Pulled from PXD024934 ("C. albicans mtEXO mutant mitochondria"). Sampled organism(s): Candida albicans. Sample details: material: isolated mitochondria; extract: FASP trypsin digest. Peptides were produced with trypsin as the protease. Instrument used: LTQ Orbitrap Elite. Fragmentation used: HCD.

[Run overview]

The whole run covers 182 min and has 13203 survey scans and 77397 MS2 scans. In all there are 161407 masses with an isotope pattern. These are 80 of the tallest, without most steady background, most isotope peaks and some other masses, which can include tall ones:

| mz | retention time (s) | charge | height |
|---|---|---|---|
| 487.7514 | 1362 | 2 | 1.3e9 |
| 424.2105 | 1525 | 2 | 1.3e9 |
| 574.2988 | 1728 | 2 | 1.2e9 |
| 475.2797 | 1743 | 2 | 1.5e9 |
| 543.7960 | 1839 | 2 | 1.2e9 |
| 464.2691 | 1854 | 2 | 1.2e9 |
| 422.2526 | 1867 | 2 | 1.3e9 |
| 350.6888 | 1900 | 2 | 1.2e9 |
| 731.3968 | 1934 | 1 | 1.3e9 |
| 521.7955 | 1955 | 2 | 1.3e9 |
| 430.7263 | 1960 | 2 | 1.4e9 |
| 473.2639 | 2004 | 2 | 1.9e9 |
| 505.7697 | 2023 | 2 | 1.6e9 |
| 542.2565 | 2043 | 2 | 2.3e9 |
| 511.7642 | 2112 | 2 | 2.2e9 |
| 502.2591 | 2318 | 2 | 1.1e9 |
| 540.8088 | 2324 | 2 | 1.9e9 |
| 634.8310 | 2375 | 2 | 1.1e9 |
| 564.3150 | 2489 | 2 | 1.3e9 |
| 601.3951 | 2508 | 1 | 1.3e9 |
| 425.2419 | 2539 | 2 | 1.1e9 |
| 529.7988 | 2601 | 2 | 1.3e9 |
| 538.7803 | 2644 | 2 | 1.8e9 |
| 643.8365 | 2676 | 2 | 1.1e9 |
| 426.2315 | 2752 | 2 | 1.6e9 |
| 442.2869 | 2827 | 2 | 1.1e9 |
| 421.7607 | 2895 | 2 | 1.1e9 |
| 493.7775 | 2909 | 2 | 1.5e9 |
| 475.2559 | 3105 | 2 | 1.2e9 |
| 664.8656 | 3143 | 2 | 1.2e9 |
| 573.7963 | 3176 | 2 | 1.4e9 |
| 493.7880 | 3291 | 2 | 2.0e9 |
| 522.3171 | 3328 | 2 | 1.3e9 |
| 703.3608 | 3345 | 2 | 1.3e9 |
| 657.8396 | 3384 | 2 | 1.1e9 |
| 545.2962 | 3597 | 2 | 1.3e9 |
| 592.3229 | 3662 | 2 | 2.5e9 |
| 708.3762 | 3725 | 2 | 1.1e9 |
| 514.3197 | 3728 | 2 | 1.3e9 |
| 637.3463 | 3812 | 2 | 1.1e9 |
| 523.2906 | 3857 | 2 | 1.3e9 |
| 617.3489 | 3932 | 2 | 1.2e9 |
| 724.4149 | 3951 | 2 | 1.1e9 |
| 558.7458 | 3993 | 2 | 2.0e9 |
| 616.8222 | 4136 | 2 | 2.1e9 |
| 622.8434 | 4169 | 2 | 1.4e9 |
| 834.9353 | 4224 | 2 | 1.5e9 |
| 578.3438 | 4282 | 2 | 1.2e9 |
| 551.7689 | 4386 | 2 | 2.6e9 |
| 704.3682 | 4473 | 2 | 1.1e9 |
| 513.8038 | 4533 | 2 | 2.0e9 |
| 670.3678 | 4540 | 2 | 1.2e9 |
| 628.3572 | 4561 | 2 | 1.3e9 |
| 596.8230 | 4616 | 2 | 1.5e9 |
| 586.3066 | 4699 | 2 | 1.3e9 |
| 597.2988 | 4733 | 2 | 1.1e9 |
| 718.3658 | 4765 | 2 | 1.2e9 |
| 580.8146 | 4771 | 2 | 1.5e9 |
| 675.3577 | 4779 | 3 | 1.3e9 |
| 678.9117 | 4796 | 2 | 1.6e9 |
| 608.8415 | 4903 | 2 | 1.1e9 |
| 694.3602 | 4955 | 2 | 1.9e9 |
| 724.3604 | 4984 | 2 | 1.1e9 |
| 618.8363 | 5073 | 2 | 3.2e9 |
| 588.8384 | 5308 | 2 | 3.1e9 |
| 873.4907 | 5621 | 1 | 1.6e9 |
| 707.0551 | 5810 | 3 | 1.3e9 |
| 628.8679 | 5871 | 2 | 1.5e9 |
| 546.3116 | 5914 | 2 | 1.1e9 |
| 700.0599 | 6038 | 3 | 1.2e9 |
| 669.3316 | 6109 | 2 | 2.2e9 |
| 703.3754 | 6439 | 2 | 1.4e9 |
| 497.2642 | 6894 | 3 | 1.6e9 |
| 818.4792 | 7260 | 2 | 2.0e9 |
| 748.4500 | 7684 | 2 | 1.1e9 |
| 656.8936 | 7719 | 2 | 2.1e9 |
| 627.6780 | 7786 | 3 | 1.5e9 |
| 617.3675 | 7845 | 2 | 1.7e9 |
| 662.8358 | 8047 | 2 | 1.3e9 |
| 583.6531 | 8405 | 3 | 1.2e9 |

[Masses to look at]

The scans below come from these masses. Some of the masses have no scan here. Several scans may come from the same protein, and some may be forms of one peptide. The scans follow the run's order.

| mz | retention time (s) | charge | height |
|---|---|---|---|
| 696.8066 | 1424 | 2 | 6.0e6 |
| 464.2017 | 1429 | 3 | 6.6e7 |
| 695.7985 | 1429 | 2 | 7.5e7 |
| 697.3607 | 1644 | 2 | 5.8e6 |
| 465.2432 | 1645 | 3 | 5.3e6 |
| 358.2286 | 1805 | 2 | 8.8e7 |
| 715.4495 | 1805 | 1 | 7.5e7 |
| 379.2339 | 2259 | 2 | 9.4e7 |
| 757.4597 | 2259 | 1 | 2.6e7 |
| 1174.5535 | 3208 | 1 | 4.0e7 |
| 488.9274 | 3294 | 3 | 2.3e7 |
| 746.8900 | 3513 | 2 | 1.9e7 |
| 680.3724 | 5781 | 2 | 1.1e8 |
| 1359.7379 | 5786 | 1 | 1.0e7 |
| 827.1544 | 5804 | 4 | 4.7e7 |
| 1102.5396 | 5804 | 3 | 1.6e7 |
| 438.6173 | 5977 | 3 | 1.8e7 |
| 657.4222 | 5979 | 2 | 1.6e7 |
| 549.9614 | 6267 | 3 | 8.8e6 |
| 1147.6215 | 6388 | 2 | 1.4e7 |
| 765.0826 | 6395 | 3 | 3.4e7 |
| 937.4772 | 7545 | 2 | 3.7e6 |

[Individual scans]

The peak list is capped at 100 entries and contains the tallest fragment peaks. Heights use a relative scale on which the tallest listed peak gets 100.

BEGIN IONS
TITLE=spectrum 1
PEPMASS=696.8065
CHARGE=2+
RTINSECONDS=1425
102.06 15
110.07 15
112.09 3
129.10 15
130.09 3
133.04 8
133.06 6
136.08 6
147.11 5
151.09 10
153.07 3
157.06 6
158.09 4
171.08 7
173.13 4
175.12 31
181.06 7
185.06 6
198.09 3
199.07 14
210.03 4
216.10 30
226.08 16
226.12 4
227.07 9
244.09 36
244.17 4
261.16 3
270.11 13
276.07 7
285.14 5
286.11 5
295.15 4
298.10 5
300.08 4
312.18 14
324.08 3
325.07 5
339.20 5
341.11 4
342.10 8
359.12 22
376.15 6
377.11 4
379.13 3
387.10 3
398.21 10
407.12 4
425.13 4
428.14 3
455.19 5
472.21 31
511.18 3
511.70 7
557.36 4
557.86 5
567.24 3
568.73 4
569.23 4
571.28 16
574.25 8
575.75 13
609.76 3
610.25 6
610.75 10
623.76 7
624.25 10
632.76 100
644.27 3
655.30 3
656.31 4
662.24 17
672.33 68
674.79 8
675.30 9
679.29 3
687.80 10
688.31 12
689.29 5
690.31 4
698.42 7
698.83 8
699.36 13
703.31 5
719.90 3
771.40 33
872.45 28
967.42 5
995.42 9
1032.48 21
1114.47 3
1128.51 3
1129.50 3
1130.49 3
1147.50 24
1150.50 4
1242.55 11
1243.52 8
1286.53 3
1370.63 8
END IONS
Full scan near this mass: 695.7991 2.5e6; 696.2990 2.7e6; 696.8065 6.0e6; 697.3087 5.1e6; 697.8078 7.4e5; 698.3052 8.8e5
Ions assigned:
175.12,y1
312.18,y2
472.21,y3
571.28,y4
672.33,y5
771.40,y6
872.45,y7
1032.48,y8
1147.50,y9
574.25,y9^2+
244.09,b2
359.12,b3
158.09,y1-NH3
295.15,y2-NH3
455.19,y3-NH3
655.30,y5-NH3
1129.50,y9-H2O
226.08,b2-H2O
227.07,b2-NH3
341.11,b3-H2O
342.10,b3-NH3
216.10,a2
276.07,int DC(+57.02)
298.10,int C(+57.02)H
377.11,int DC(+57.02)T
102.06,E immonium
110.07,H immonium
112.09,R-NH3 immonium
133.04,C(cam) immonium
656.31,y5-NH3 isotope
1130.49,y9-H2O isotope
Proposed sequence: NEDC(+57.02)TVTVC(+57.02)HR as its M+2 isotope (99%)

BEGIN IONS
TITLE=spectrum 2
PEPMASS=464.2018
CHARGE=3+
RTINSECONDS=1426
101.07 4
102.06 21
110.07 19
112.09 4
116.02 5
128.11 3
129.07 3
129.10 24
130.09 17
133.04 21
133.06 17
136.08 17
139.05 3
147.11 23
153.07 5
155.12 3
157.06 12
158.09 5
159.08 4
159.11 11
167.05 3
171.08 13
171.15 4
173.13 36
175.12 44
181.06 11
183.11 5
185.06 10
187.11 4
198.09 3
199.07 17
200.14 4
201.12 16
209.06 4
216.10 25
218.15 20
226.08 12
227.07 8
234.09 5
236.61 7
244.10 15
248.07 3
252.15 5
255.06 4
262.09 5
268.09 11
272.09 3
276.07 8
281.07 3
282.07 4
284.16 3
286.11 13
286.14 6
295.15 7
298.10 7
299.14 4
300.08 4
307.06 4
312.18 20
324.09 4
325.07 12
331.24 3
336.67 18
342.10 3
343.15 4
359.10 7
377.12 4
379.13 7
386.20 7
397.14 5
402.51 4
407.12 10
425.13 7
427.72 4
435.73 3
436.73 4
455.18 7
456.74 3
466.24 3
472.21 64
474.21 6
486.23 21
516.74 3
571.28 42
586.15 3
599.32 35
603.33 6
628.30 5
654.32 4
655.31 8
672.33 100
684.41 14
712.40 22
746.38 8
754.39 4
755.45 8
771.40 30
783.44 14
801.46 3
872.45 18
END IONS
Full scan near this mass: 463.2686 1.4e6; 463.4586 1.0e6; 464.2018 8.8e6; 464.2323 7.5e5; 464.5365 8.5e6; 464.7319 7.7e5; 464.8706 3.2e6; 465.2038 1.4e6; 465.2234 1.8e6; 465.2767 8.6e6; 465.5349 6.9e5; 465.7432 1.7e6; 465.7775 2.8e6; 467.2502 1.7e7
Ions assigned:
175.12,y1
312.18,y2
472.21,y3
236.61,y3^2+
571.28,y4
286.14,y4^2+
672.33,y5
336.67,y5^2+
771.40,y6
386.20,y6^2+
872.45,y7
436.73,y7^2+
516.74,y8^2+
244.10,b2
158.09,y1-NH3
295.15,y2-NH3
455.18,y3-NH3
654.32,y5-H2O
655.31,y5-NH3
427.72,y7-H2O^2+
226.08,b2-H2O
227.07,b2-NH3
342.10,b3-NH3
216.10,a2
173.13,int TV-CO
183.11,int TV-H2O
201.12,int TV
234.09,int C(+57.02)T-CO
248.07,int DC(+57.02)-CO
262.09,int C(+57.02)T
276.07,int DC(+57.02)
298.10,int C(+57.02)H
359.10,int DC(+57.02)T-H2O
377.12,int DC(+57.02)T
102.06,E immonium
110.07,H immonium
112.09,R-NH3 immonium
133.04,C(cam) immonium
Proposed sequence: NEDC(+57.02)TVTVC(+57.02)HR (99%)

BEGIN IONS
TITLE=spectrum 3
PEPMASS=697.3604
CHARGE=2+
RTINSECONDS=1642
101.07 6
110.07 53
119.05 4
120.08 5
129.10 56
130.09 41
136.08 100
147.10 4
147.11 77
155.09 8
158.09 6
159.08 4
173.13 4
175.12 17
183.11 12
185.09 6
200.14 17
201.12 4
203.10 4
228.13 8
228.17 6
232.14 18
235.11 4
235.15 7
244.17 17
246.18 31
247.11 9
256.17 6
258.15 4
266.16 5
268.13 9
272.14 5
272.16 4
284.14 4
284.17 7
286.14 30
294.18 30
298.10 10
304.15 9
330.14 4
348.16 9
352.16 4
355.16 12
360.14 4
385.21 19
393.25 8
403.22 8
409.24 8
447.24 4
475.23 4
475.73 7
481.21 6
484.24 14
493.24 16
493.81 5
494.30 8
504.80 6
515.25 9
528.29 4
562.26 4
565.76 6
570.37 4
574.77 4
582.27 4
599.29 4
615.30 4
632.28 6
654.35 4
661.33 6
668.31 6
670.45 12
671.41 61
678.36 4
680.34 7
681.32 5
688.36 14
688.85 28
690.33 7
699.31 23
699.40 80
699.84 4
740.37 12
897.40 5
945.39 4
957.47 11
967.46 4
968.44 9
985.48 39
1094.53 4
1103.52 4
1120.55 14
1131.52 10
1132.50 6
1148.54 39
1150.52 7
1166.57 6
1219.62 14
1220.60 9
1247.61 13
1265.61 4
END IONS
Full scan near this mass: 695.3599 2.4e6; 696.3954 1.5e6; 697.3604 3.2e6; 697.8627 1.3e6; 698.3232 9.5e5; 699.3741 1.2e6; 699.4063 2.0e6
Ions assigned:
147.11,y1
246.18,y2
409.24,y3
654.35,y6
228.13,b2
528.29,b5
740.37,b7
985.48,b10
493.24,b10^2+
1148.54,b11
574.77,b11^2+
1247.61,b12
129.10,y1-H2O
130.09,y1-NH3
228.17,y2-H2O
268.13,b3-NH3
355.16,b4-NH3
967.46,b10-H2O
968.44,b10-NH3
484.24,b10-H2O^2+
1131.52,b11-NH3
565.76,b11-H2O^2+
615.30,b12-H2O^2+
101.07,a1
200.14,a2
957.47,a10
1120.55,a11
1219.62,a12
688.36,precursor-H2O^2+
688.85,precursor-NH3^2+
159.08,int SA
235.11,int AY
136.08,Y immonium
Proposed sequence: QVGSRPDSSAYVK (99%)

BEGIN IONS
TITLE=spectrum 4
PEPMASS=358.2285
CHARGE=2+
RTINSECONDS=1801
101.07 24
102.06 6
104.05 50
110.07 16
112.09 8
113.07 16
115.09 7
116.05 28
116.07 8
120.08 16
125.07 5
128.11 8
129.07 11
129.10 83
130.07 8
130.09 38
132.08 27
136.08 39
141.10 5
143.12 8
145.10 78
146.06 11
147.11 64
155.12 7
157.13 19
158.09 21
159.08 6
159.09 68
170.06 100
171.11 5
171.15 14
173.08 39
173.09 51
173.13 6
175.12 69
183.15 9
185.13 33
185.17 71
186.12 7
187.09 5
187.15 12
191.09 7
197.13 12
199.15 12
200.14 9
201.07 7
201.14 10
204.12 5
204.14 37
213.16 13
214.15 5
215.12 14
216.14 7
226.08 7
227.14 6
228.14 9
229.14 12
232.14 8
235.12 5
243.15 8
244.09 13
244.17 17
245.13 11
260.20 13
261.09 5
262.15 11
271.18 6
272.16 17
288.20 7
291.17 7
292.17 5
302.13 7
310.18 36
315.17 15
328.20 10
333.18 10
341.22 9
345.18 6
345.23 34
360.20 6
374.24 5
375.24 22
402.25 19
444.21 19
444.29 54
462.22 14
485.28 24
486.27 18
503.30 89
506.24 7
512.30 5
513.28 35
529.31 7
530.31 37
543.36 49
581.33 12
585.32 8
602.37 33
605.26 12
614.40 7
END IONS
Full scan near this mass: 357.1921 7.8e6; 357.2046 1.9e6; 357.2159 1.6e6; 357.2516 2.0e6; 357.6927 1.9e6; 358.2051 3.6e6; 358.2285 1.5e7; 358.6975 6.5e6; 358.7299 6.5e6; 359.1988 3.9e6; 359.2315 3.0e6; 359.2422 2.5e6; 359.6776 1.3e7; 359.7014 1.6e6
Ions assigned:
175.12,y1
232.14,y2
345.23,y3
444.29,y4
543.36,y5
614.40,y6
173.09,b2
272.16,b3
158.09,y1-NH3
215.12,y2-NH3
328.20,y3-NH3
145.10,a2
244.17,a3
112.09,R-NH3 immonium
Proposed sequence: TAVVIGR (99%)

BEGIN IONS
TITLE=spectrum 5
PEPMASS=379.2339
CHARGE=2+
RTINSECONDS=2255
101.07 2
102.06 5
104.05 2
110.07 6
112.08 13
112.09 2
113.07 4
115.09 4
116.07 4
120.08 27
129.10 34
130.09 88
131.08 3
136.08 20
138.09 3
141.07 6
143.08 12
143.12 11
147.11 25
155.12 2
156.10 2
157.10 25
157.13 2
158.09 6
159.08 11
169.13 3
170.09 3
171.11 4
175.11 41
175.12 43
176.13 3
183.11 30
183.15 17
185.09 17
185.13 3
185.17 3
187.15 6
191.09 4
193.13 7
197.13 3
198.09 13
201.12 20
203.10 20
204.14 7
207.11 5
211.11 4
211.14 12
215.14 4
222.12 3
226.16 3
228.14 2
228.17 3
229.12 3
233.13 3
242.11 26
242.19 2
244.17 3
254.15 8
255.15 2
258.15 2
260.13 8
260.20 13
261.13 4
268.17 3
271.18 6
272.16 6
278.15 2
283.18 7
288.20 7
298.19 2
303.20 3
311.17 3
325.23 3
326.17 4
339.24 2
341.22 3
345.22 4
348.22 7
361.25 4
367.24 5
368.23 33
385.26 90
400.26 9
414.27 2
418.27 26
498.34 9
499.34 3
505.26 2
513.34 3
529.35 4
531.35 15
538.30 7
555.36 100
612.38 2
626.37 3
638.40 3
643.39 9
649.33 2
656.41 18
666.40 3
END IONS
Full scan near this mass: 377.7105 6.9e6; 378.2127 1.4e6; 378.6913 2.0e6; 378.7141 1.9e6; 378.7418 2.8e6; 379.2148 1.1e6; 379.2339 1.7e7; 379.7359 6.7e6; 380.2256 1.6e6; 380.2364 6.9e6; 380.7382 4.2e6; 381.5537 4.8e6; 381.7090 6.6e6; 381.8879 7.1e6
Ions assigned:
175.12,y1
288.20,y2
385.26,y3
498.34,y4
555.36,y5
656.41,y6
203.10,b2
260.13,b3
158.09,y1-NH3
271.18,y2-NH3
368.23,y3-NH3
638.40,y6-H2O
185.09,b2-H2O
242.11,b3-H2O
175.11,a2
254.15,int TGI-H2O
268.17,int GIP
272.16,int TGI
112.09,R-NH3 immonium
Proposed sequence: TTGIPLR (99%)

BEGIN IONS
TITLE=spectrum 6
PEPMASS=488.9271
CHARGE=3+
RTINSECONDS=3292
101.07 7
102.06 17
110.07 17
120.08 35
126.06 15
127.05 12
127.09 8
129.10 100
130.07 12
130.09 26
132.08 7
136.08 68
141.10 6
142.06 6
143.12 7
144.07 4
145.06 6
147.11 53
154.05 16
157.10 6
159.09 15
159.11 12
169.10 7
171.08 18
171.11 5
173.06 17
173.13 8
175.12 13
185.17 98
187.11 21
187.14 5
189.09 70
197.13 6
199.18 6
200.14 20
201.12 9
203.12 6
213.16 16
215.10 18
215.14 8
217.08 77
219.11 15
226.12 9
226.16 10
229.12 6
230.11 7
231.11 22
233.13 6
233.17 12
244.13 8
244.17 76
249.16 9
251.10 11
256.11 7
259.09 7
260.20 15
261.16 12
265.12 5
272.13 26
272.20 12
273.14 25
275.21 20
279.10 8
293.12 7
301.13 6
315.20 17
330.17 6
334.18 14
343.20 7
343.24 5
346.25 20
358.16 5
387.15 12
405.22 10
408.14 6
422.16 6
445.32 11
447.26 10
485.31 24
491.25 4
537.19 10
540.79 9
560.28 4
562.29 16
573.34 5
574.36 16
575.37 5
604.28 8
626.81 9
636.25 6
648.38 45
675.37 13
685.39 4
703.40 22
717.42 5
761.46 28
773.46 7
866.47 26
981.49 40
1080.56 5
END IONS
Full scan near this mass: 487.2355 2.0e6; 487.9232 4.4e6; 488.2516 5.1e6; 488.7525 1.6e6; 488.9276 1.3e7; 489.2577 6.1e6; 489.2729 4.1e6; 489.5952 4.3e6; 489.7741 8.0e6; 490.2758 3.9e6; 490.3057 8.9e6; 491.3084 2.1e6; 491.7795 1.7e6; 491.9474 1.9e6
Ions assigned:
147.11,y1
275.21,y2
346.25,y3
445.32,y4
574.36,y5
703.40,y6
866.47,y7
981.49,y8
491.25,y8^2+
1080.56,y9
540.79,y9^2+
626.81,y11^2+
213.16,b2
129.10,y1-H2O
130.09,y1-NH3
685.39,y6-H2O
343.20,y6-H2O^2+
185.17,a2
272.13,int VGD
358.16,int EEV
387.15,int GDVD
408.14,int DYE
422.16,int YEE
537.19,int DYEE
102.06,E immonium
136.08,Y immonium
Proposed sequence: LVGDVDYEEVAKK (99%)
Likely interfering peptide: SEIYGLAPK (2+), giving b2 217.08, y2 244.17, y3 315.20, b3 330.17, y5 485.31, y6 648.38, y7 761.46

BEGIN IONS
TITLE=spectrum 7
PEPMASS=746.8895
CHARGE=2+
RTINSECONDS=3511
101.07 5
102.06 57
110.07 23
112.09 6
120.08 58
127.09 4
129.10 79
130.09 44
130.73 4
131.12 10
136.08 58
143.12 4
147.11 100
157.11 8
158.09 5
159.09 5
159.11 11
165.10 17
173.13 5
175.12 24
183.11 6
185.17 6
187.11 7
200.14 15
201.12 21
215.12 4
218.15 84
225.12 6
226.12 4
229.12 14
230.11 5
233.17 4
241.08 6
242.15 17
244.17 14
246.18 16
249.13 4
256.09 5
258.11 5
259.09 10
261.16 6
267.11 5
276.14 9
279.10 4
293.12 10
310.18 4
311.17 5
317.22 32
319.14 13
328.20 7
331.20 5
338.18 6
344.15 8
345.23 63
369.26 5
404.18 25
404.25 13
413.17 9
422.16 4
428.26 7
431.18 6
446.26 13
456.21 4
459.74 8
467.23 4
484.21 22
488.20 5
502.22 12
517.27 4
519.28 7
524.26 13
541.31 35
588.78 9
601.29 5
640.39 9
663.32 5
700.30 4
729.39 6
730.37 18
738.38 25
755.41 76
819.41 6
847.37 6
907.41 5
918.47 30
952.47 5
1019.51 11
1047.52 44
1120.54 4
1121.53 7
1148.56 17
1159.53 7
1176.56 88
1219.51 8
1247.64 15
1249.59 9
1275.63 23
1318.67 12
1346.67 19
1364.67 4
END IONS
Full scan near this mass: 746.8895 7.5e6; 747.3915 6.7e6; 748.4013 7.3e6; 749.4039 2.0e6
Ions assigned:
147.11,y1
218.15,y2
317.22,y3
446.26,y4
738.38,y6
952.47,y8
369.26,b3
541.31,b5
640.39,b6
755.41,b7
918.47,b8
459.74,b8^2+
1047.52,b9
524.26,b9^2+
1176.56,b10
588.78,b10^2+
1275.63,b11
1346.67,b12
129.10,y1-H2O
130.09,y1-NH3
200.14,y2-H2O
201.12,y2-NH3
428.26,y4-H2O
1318.67,y12-H2O
1159.53,b10-NH3
1148.56,a10
1247.64,a11
229.12,int EV
241.08,int EE-H2O
259.09,int EE
279.10,int DY
293.12,int YE
422.16,int YEE
102.06,E immonium
112.09,R-NH3 immonium
136.08,Y immonium
Proposed sequence: RLVGDVDYEEVAK (99%)

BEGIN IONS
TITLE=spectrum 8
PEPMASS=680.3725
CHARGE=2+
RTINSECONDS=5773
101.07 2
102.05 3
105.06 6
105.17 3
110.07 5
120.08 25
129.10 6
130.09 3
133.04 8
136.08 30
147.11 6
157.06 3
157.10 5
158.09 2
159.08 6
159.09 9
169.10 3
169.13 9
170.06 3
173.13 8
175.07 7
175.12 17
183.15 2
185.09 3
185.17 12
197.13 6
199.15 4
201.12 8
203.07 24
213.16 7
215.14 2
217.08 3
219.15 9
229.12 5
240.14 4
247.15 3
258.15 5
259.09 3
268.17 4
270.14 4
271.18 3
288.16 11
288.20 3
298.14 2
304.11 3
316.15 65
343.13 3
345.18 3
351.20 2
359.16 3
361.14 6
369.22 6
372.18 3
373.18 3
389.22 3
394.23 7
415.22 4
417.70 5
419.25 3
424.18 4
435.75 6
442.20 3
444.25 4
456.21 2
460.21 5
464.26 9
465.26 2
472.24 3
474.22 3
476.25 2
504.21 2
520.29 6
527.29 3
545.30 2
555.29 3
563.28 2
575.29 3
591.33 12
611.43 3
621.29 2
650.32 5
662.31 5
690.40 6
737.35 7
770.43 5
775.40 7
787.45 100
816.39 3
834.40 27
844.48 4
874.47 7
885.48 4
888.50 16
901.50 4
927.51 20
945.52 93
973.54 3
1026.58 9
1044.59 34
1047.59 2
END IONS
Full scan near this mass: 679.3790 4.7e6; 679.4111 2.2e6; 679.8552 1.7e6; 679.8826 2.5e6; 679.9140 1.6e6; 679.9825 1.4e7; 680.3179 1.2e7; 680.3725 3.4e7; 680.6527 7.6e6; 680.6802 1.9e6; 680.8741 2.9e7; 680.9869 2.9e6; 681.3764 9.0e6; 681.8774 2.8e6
Ions assigned:
175.12,y1
288.20,y2
419.25,y3
520.29,y4
591.33,y5
690.40,y6
787.45,y7
394.23,y7^2+
888.50,y8
945.52,y9
1044.59,y10
203.07,b2
316.15,b3
415.22,b4
472.24,b5
158.09,y1-NH3
271.18,y2-NH3
770.43,y7-NH3
435.75,y8-H2O^2+
927.51,y9-H2O
464.26,y9-H2O^2+
1026.58,y10-H2O
298.14,b3-H2O
555.29,b6-H2O
175.07,a2
288.16,a3
444.25,a5
129.10,int VG-CO
157.10,int VG
159.08,int GT
169.13,int PV-CO
185.17,int IV-CO
197.13,int PV
201.12,int DI-CO
213.16,int IV
229.12,int DI
240.14,int VGT-H2O
258.15,int VGT
268.17,int PVA
369.22,int TPVA
Proposed sequence: SDIVGTPVATMLR (99%)
Likely interfering peptide: FVSESAFC(+57.02)YLPSSSSNGAK (3+), giving y1 147.11, b2 247.15, y4 389.22, y6 563.28, b6 621.29, y7 650.32, y8 737.35, y9 834.40

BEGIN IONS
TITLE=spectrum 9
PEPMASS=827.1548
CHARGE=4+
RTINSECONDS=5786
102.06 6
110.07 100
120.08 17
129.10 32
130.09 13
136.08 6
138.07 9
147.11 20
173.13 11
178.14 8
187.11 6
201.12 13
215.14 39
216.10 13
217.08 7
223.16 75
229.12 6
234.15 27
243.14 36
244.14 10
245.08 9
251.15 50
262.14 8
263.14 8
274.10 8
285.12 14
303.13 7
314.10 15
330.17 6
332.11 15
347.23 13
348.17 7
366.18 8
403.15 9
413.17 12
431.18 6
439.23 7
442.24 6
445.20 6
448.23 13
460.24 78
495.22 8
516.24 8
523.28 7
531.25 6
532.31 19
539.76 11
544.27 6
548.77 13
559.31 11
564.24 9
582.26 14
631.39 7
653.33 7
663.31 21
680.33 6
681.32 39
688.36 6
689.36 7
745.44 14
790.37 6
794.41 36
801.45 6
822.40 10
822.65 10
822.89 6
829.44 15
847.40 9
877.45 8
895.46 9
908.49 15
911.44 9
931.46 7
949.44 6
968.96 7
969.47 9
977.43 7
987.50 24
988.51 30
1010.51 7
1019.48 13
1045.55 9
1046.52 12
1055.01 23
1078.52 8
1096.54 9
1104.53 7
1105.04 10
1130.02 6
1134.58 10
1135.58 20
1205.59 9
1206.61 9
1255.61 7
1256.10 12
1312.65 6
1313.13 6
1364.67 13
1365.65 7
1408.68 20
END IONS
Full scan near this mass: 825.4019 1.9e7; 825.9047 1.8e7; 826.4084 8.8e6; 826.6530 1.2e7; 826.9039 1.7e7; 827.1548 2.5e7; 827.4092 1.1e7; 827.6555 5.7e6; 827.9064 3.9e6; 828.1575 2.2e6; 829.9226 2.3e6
Ions assigned:
147.11,y1
234.15,y2
347.23,y3
532.31,y5
631.39,y6
908.49,y8
1045.55,y9
1364.67,y12
847.40,y15^2+
911.44,y16^2+
968.96,y17^2+
1019.48,y18^2+
1055.01,y19^2+
1104.53,y20^2+
1255.61,y23^2+
251.15,b2
366.18,b3
495.22,b4
582.26,b5
681.32,b6
794.41,b7
895.46,b8
448.23,b8^2+
1096.54,b10
548.77,b10^2+
1130.02,b21^2+
129.10,y1-H2O
130.09,y1-NH3
348.17,b3-H2O
564.24,b5-H2O
663.31,b6-H2O
877.45,b8-H2O
439.23,b8-H2O^2+
1078.52,b10-H2O
539.76,b10-H2O^2+
223.16,a2
653.33,a6
822.40,precursor-NH3^4+
173.13,int LS-CO
187.11,int SV
201.12,int LS
215.14,int IT
216.10,int TN
217.08,int ES
229.12,int ID
245.08,int DE
285.12,int TNS-H2O
303.13,int TNS
314.10,int DES-H2O
332.11,int DES
431.18,int DESV
445.20,int IDES
102.06,E immonium
110.07,H immonium
120.08,F immonium
136.08,Y immonium
969.47,y17^2+ isotope
Proposed sequence: HIDESVITNSVATDKDVDGFDHYNVGQLSK as its M+2 isotope (99%)

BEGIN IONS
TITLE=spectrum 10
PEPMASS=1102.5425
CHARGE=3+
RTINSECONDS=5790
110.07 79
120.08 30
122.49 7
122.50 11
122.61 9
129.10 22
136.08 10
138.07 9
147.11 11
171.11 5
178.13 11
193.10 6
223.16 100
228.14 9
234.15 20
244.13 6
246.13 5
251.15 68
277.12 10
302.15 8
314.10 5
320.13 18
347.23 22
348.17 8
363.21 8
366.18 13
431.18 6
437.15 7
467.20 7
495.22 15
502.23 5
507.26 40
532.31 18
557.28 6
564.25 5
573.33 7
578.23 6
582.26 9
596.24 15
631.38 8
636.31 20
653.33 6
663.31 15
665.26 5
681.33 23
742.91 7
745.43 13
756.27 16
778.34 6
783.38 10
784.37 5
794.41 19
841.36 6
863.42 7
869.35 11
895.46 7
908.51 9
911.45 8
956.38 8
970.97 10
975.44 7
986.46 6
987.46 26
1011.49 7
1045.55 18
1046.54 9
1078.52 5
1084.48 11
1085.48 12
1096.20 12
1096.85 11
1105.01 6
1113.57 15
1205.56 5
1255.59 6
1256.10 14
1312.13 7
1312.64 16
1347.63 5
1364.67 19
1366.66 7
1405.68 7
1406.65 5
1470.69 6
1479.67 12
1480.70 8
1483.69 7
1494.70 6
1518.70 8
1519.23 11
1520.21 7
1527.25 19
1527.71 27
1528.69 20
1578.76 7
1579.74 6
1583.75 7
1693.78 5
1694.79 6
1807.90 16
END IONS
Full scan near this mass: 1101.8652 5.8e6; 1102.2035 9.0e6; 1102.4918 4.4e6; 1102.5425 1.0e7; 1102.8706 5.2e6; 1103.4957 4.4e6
Ions assigned:
147.11,y1
234.15,y2
347.23,y3
532.31,y5
631.38,y6
745.43,y7
1045.55,y9
1364.67,y12
1479.67,y13
1578.76,y14
1693.78,y15
911.45,y16^2+
1255.59,y23^2+
1312.13,y24^2+
1527.25,y28^2+
1583.75,y29^2+
251.15,b2
366.18,b3
495.22,b4
582.26,b5
681.33,b6
794.41,b7
895.46,b8
863.42,b16^2+
129.10,y1-H2O
1347.63,y12-NH3
1518.70,y28-NH3^2+
348.17,b3-H2O
564.25,b5-H2O
663.31,b6-H2O
1078.52,b10-H2O
1807.90,b17-NH3
1406.65,b26-NH3^2+
1470.69,b27-NH3^2+
223.16,a2
653.33,a6
1096.20,precursor-NH3^3+
171.11,int VA
244.13,int DK
320.13,int DGF
110.07,H immonium
120.08,F immonium
136.08,Y immonium
1256.10,y23^2+ isotope
1312.64,y24^2+ isotope
1694.79,y15 isotope
Proposed sequence: HIDESVITNSVATDKDVDGFDHYNVGQLSK as its M+2 isotope (65%); else HIDESVITN(+0.98)SVATDKDVDGFDHYNVGQLSK as its M+1 isotope (35%)

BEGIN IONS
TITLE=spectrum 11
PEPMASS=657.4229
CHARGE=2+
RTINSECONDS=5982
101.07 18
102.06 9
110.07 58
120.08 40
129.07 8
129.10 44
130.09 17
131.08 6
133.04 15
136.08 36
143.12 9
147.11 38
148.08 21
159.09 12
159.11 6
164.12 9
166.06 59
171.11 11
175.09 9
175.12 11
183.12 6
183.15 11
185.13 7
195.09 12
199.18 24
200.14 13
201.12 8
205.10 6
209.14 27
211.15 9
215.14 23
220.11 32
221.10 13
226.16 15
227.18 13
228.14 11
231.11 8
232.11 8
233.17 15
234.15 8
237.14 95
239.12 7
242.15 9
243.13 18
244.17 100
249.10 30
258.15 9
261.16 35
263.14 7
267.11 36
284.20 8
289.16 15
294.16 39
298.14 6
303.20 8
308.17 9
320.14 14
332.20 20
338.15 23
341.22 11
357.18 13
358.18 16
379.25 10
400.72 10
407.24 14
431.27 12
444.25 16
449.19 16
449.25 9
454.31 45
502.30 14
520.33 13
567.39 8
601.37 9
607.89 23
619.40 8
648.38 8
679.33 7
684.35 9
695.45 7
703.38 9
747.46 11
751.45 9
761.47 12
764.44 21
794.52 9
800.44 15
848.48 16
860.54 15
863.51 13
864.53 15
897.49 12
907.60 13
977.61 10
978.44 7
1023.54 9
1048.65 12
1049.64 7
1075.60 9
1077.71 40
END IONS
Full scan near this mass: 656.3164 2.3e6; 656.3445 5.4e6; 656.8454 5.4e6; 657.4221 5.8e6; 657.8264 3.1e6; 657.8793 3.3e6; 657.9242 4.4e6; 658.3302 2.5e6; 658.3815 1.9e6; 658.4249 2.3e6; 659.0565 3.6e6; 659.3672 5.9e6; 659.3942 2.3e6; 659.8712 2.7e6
Ions assigned:
147.11,y1
244.17,y2
454.31,y4
567.39,y5
695.45,y6
794.52,y7
907.60,y8
1077.71,y10
607.89,y11^2+
237.14,b2
294.16,b3
407.24,b4
520.33,b5
619.40,b6
747.46,b7
860.54,b8
129.10,y1-H2O
130.09,y1-NH3
226.16,y2-H2O
209.14,a2
379.25,a4
284.20,int GIL
308.17,int HGI
341.22,int LVQ
101.07,Q immonium
110.07,H immonium
Proposed sequence: VHGILVQLPLPK (99%)
Likely interfering peptide: EHALLAYTLGVK (2+), giving b2 267.11, y3 303.20, b3 338.15, y8 864.53, y9 977.61, y10 1048.65

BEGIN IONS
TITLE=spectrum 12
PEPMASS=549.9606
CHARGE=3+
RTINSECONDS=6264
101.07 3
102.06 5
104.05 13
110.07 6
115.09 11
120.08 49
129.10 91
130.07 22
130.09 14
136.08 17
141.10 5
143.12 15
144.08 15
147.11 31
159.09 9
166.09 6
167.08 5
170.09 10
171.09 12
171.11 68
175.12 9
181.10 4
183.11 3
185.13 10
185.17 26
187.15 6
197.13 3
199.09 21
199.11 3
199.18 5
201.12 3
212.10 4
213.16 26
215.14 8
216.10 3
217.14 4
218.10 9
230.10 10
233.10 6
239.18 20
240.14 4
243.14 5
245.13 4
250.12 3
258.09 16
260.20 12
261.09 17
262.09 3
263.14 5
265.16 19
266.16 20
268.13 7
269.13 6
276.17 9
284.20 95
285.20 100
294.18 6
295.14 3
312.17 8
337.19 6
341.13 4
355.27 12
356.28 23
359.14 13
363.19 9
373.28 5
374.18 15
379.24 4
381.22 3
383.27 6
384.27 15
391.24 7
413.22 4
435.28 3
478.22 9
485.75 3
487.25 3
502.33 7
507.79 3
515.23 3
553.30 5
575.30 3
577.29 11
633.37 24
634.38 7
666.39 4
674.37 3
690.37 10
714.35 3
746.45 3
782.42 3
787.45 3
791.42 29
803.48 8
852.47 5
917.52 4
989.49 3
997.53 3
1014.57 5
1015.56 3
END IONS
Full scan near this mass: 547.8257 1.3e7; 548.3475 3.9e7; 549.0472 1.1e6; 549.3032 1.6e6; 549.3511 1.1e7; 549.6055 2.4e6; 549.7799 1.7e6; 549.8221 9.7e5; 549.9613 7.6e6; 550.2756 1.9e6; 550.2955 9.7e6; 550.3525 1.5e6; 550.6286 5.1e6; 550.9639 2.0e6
Ions assigned:
147.11,y1
260.20,y2
373.28,y3
187.15,y3^2+
502.33,y4
633.37,y5
746.45,y6
803.48,y7
917.52,y8
1014.57,y9
507.79,y9^2+
276.17,b2
129.10,y1-H2O
130.09,y1-NH3
355.27,y3-H2O
997.53,y9-NH3
102.06,E immonium
104.05,M immonium
120.08,F immonium
Proposed sequence: FKPC(+57.02)TPNGIMELIK (99%)

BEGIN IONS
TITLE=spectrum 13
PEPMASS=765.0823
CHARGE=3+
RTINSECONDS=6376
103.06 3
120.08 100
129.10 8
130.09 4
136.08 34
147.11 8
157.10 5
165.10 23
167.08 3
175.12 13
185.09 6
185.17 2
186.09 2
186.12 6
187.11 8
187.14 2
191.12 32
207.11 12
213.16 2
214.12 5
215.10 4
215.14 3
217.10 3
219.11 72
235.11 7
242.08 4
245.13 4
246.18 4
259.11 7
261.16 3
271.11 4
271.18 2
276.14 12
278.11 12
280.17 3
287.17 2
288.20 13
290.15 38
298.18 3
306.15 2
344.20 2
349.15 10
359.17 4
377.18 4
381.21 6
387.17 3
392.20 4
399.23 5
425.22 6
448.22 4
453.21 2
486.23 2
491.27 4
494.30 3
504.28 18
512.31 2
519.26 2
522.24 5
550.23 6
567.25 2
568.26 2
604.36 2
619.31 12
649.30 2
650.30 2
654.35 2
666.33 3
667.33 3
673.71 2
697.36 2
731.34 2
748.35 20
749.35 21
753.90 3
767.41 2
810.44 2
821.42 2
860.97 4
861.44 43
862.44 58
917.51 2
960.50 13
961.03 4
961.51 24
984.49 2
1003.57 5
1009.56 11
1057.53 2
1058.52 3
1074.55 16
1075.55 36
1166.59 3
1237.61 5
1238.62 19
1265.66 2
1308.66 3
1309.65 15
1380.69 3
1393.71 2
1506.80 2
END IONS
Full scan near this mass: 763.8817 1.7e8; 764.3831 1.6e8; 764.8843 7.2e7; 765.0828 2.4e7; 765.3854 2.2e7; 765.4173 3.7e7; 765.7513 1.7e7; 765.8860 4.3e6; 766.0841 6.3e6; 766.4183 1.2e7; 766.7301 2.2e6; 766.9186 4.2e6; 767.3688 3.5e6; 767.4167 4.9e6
Relative to scan 3, this peptide measures about 899.52 Da heavier. The peaks in common include scan 3's y1, y2 and y6.
Ions assigned:
147.11,y1
246.18,y2
654.35,y6
1166.59,y11
1265.66,y12
1393.71,y13
697.36,y13^2+
1506.80,y14
753.90,y14^2+
810.44,y15^2+
860.97,y16^2+
917.51,y17^2+
961.03,y18^2+
1009.56,y19^2+
276.14,b2
129.10,y1-H2O
130.09,y1-NH3
259.11,b2-NH3
280.17,int PSL-H2O
298.18,int PSL
399.23,int PSLT
512.31,int PSLTI
120.08,F immonium
136.08,Y immonium
Proposed sequence: FQPSLTILQVGSRPDSSAYVK (99%)
Likely interfering peptide: FAAYNVLEDSELR (2+), giving y1 175.12, b2 219.11, y2 288.20, b3 290.15, y4 504.28, y5 619.31, b6 666.33, y6 748.35, y7 861.44, y8 960.50, y9 1074.55, y10 1237.61, y11 1308.66

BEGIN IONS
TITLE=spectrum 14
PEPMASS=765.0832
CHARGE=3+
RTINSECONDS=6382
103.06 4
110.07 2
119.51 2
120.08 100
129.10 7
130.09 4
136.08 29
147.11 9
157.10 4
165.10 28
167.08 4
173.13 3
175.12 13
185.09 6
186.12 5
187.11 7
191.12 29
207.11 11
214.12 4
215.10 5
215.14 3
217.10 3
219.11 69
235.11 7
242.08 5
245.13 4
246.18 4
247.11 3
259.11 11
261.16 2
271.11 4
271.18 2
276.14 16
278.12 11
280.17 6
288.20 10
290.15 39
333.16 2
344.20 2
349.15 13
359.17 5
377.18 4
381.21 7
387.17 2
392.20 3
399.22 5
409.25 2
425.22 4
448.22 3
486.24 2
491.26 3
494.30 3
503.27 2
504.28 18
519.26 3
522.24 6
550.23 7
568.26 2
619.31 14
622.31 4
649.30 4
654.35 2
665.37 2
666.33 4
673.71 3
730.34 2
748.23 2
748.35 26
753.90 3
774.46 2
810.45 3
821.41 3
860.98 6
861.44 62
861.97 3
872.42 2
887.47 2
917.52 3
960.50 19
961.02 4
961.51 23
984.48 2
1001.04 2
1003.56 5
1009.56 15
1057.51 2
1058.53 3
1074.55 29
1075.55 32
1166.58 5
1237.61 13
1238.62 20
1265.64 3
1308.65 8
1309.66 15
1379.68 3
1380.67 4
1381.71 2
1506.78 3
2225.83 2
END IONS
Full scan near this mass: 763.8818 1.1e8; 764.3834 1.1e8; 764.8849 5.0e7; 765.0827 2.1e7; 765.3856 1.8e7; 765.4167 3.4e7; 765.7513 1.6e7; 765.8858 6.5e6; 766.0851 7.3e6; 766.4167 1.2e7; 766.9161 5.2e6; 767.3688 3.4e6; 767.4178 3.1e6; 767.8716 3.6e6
Same precursor as scan 13 and at about the same time. The peaks in common include scan 13's y12, y14, y14^2+, y15^2+, y16^2+, y17^2+, y18^2+ and y19^2+.
Ions assigned:
147.11,y1
246.18,y2
409.25,y3
654.35,y6
1166.58,y11
1265.64,y12
1506.78,y14
753.90,y14^2+
810.45,y15^2+
860.98,y16^2+
917.52,y17^2+
961.02,y18^2+
1009.56,y19^2+
276.14,b2
129.10,y1-H2O
130.09,y1-NH3
1001.04,y19-NH3^2+
259.11,b2-NH3
399.22,int PSLT
120.08,F immonium
136.08,Y immonium
Proposed sequence: FQPSLTILQVGSRPDSSAYVK (99%)
Likely interfering peptide: FAAYNVLEDSELR (2+), giving y1 175.12, b2 219.11, y2 288.20, b3 290.15, y4 504.28, y5 619.31, y6 748.35, y7 861.44, y8 960.50, y9 1074.55, y10 1237.61, y11 1308.65, y12 1379.68

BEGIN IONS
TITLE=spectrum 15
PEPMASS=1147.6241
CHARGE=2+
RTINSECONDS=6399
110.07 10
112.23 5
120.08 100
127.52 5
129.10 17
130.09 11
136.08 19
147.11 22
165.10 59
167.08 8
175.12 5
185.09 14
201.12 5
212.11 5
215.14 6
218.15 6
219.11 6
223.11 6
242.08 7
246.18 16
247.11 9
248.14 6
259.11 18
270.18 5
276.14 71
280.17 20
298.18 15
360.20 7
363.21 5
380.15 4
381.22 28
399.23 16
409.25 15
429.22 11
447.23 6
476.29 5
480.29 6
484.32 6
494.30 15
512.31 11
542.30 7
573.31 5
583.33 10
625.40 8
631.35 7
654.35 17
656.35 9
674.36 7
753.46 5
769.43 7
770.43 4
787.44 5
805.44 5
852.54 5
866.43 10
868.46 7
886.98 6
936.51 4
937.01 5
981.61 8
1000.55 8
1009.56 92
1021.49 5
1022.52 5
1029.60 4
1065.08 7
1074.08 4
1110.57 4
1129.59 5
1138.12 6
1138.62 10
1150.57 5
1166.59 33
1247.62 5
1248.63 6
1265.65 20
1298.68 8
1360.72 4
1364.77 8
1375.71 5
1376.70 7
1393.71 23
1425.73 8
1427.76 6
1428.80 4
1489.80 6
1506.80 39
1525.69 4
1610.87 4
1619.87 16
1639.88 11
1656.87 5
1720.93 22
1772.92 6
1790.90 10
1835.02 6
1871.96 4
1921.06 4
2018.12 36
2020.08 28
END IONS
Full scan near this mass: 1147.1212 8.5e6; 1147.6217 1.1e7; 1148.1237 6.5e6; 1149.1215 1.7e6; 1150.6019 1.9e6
Ions assigned:
147.11,y1
246.18,y2
409.25,y3
480.29,y4
654.35,y6
866.43,y8
1022.52,y9
1166.59,y11
1265.65,y12
1393.71,y13
1506.80,y14
1619.87,y15
1720.93,y16
1921.06,y18
2018.12,y19
1009.56,y19^2+
276.14,b2
573.31,b5
674.36,b6
787.44,b7
1639.88,b15
1074.08,b20^2+
129.10,y1-H2O
130.09,y1-NH3
1248.63,y12-NH3
1375.71,y13-H2O
1376.70,y13-NH3
1489.80,y14-NH3
1000.55,y19-H2O^2+
1065.08,y20-NH3^2+
259.11,b2-NH3
656.35,b6-H2O
769.43,b7-H2O
770.43,b7-NH3
248.14,a2
1138.12,precursor-H2O^2+
1138.62,precursor-NH3^2+
167.08,int PS-H2O
185.09,int PS
201.12,int SL
215.14,int LT
280.17,int PSL-H2O
298.18,int PSL
399.23,int PSLT
512.31,int PSLTI
625.40,int PSLTIL
120.08,F immonium
136.08,Y immonium
Proposed sequence: FQPSLTILQVGSRPDSSAYVK as its M+1 isotope (99%)

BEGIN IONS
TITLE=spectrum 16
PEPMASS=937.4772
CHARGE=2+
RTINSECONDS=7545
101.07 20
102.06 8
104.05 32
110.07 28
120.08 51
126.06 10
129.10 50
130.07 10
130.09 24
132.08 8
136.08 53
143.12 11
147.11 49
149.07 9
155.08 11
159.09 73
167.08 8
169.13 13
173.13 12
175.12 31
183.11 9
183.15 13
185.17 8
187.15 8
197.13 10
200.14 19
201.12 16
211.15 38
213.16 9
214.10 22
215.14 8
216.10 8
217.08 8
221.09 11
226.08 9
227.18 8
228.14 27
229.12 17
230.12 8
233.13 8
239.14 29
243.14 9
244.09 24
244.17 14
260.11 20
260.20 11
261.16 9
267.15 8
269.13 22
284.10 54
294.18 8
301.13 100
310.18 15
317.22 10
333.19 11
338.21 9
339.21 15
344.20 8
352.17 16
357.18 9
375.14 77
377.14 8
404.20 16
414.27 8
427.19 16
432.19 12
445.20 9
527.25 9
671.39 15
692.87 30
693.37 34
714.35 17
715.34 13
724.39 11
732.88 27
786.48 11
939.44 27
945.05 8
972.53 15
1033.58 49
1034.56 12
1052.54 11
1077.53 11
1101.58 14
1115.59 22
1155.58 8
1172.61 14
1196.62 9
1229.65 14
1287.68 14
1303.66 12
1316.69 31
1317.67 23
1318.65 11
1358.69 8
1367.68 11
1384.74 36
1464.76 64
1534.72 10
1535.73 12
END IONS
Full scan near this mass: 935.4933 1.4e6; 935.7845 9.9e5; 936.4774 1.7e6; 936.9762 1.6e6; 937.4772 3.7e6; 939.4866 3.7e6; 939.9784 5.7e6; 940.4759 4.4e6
Ions assigned:
175.12,y1
972.53,y8
1101.58,y9
1229.65,y10
1316.69,y11
229.12,b2
445.20,b4
427.19,b4-H2O
201.12,a2
101.07,Q immonium
102.06,E immonium
Proposed sequence: LDESISQEDLVEVIER (90%)
Likely interfering peptide: MQDLPPIGGYEPIQWK (2+), giving y1 147.11, b2 260.11, y2 333.19, b3 375.14, y5 671.39, y11 1287.68, y12 1384.74

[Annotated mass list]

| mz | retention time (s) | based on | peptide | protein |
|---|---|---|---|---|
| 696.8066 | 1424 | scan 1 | NEDC(+57.02)TVTVC(+57.02)HR as its M+2 isotope | MIS12 |
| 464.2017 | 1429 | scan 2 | NEDC(+57.02)TVTVC(+57.02)HR | MIS12 |
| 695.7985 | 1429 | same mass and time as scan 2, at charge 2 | NEDC(+57.02)TVTVC(+57.02)HR | MIS12 |
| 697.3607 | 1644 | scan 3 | QVGSRPDSSAYVK | MIS12 |
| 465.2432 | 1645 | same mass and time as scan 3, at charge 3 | QVGSRPDSSAYVK | MIS12 |
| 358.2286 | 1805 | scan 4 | TAVVIGR | MIS12 |
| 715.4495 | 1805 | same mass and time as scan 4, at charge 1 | TAVVIGR | MIS12 |
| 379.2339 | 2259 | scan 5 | TTGIPLR | MIS12 |
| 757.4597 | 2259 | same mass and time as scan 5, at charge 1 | TTGIPLR | MIS12 |
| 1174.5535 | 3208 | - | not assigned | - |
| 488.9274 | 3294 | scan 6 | LVGDVDYEEVAKK | MIS12 |
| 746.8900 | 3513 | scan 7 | RLVGDVDYEEVAK | MIS12 |
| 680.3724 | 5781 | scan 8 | SDIVGTPVATMLR | MIS12 |
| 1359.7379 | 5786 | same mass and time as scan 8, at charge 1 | SDIVGTPVATMLR | MIS12 |
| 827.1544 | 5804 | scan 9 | HIDESVITNSVATDKDVDGFDHYNVGQLSK as its M+2 isotope | MIS12 |
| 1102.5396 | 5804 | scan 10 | HIDESVITNSVATDKDVDGFDHYNVGQLSK as its M+2 isotope (uncertain) | MIS12 |
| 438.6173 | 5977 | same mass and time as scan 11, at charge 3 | VHGILVQLPLPK | MIS12 |
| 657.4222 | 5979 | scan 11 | VHGILVQLPLPK | MIS12 |
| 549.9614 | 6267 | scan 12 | FKPC(+57.02)TPNGIMELIK | MIS12 |
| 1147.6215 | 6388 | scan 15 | FQPSLTILQVGSRPDSSAYVK as its M+1 isotope | MIS12 |
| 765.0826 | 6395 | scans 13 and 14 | FQPSLTILQVGSRPDSSAYVK | MIS12 |
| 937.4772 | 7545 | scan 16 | LDESISQEDLVEVIER | MIS12 |

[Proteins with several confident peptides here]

- Scans 1, 2, 3, 4, 5, 6, 7, 8, 9, 10, 11, 12, 13, 14, 15 and 16: 12 peptides of Mis12p (MIS12, A0A1D8PRL4). These scans cover residues 108-128, 146-161, 168-209, 216-236, 239-269 and 323-336 of its 1025 residues.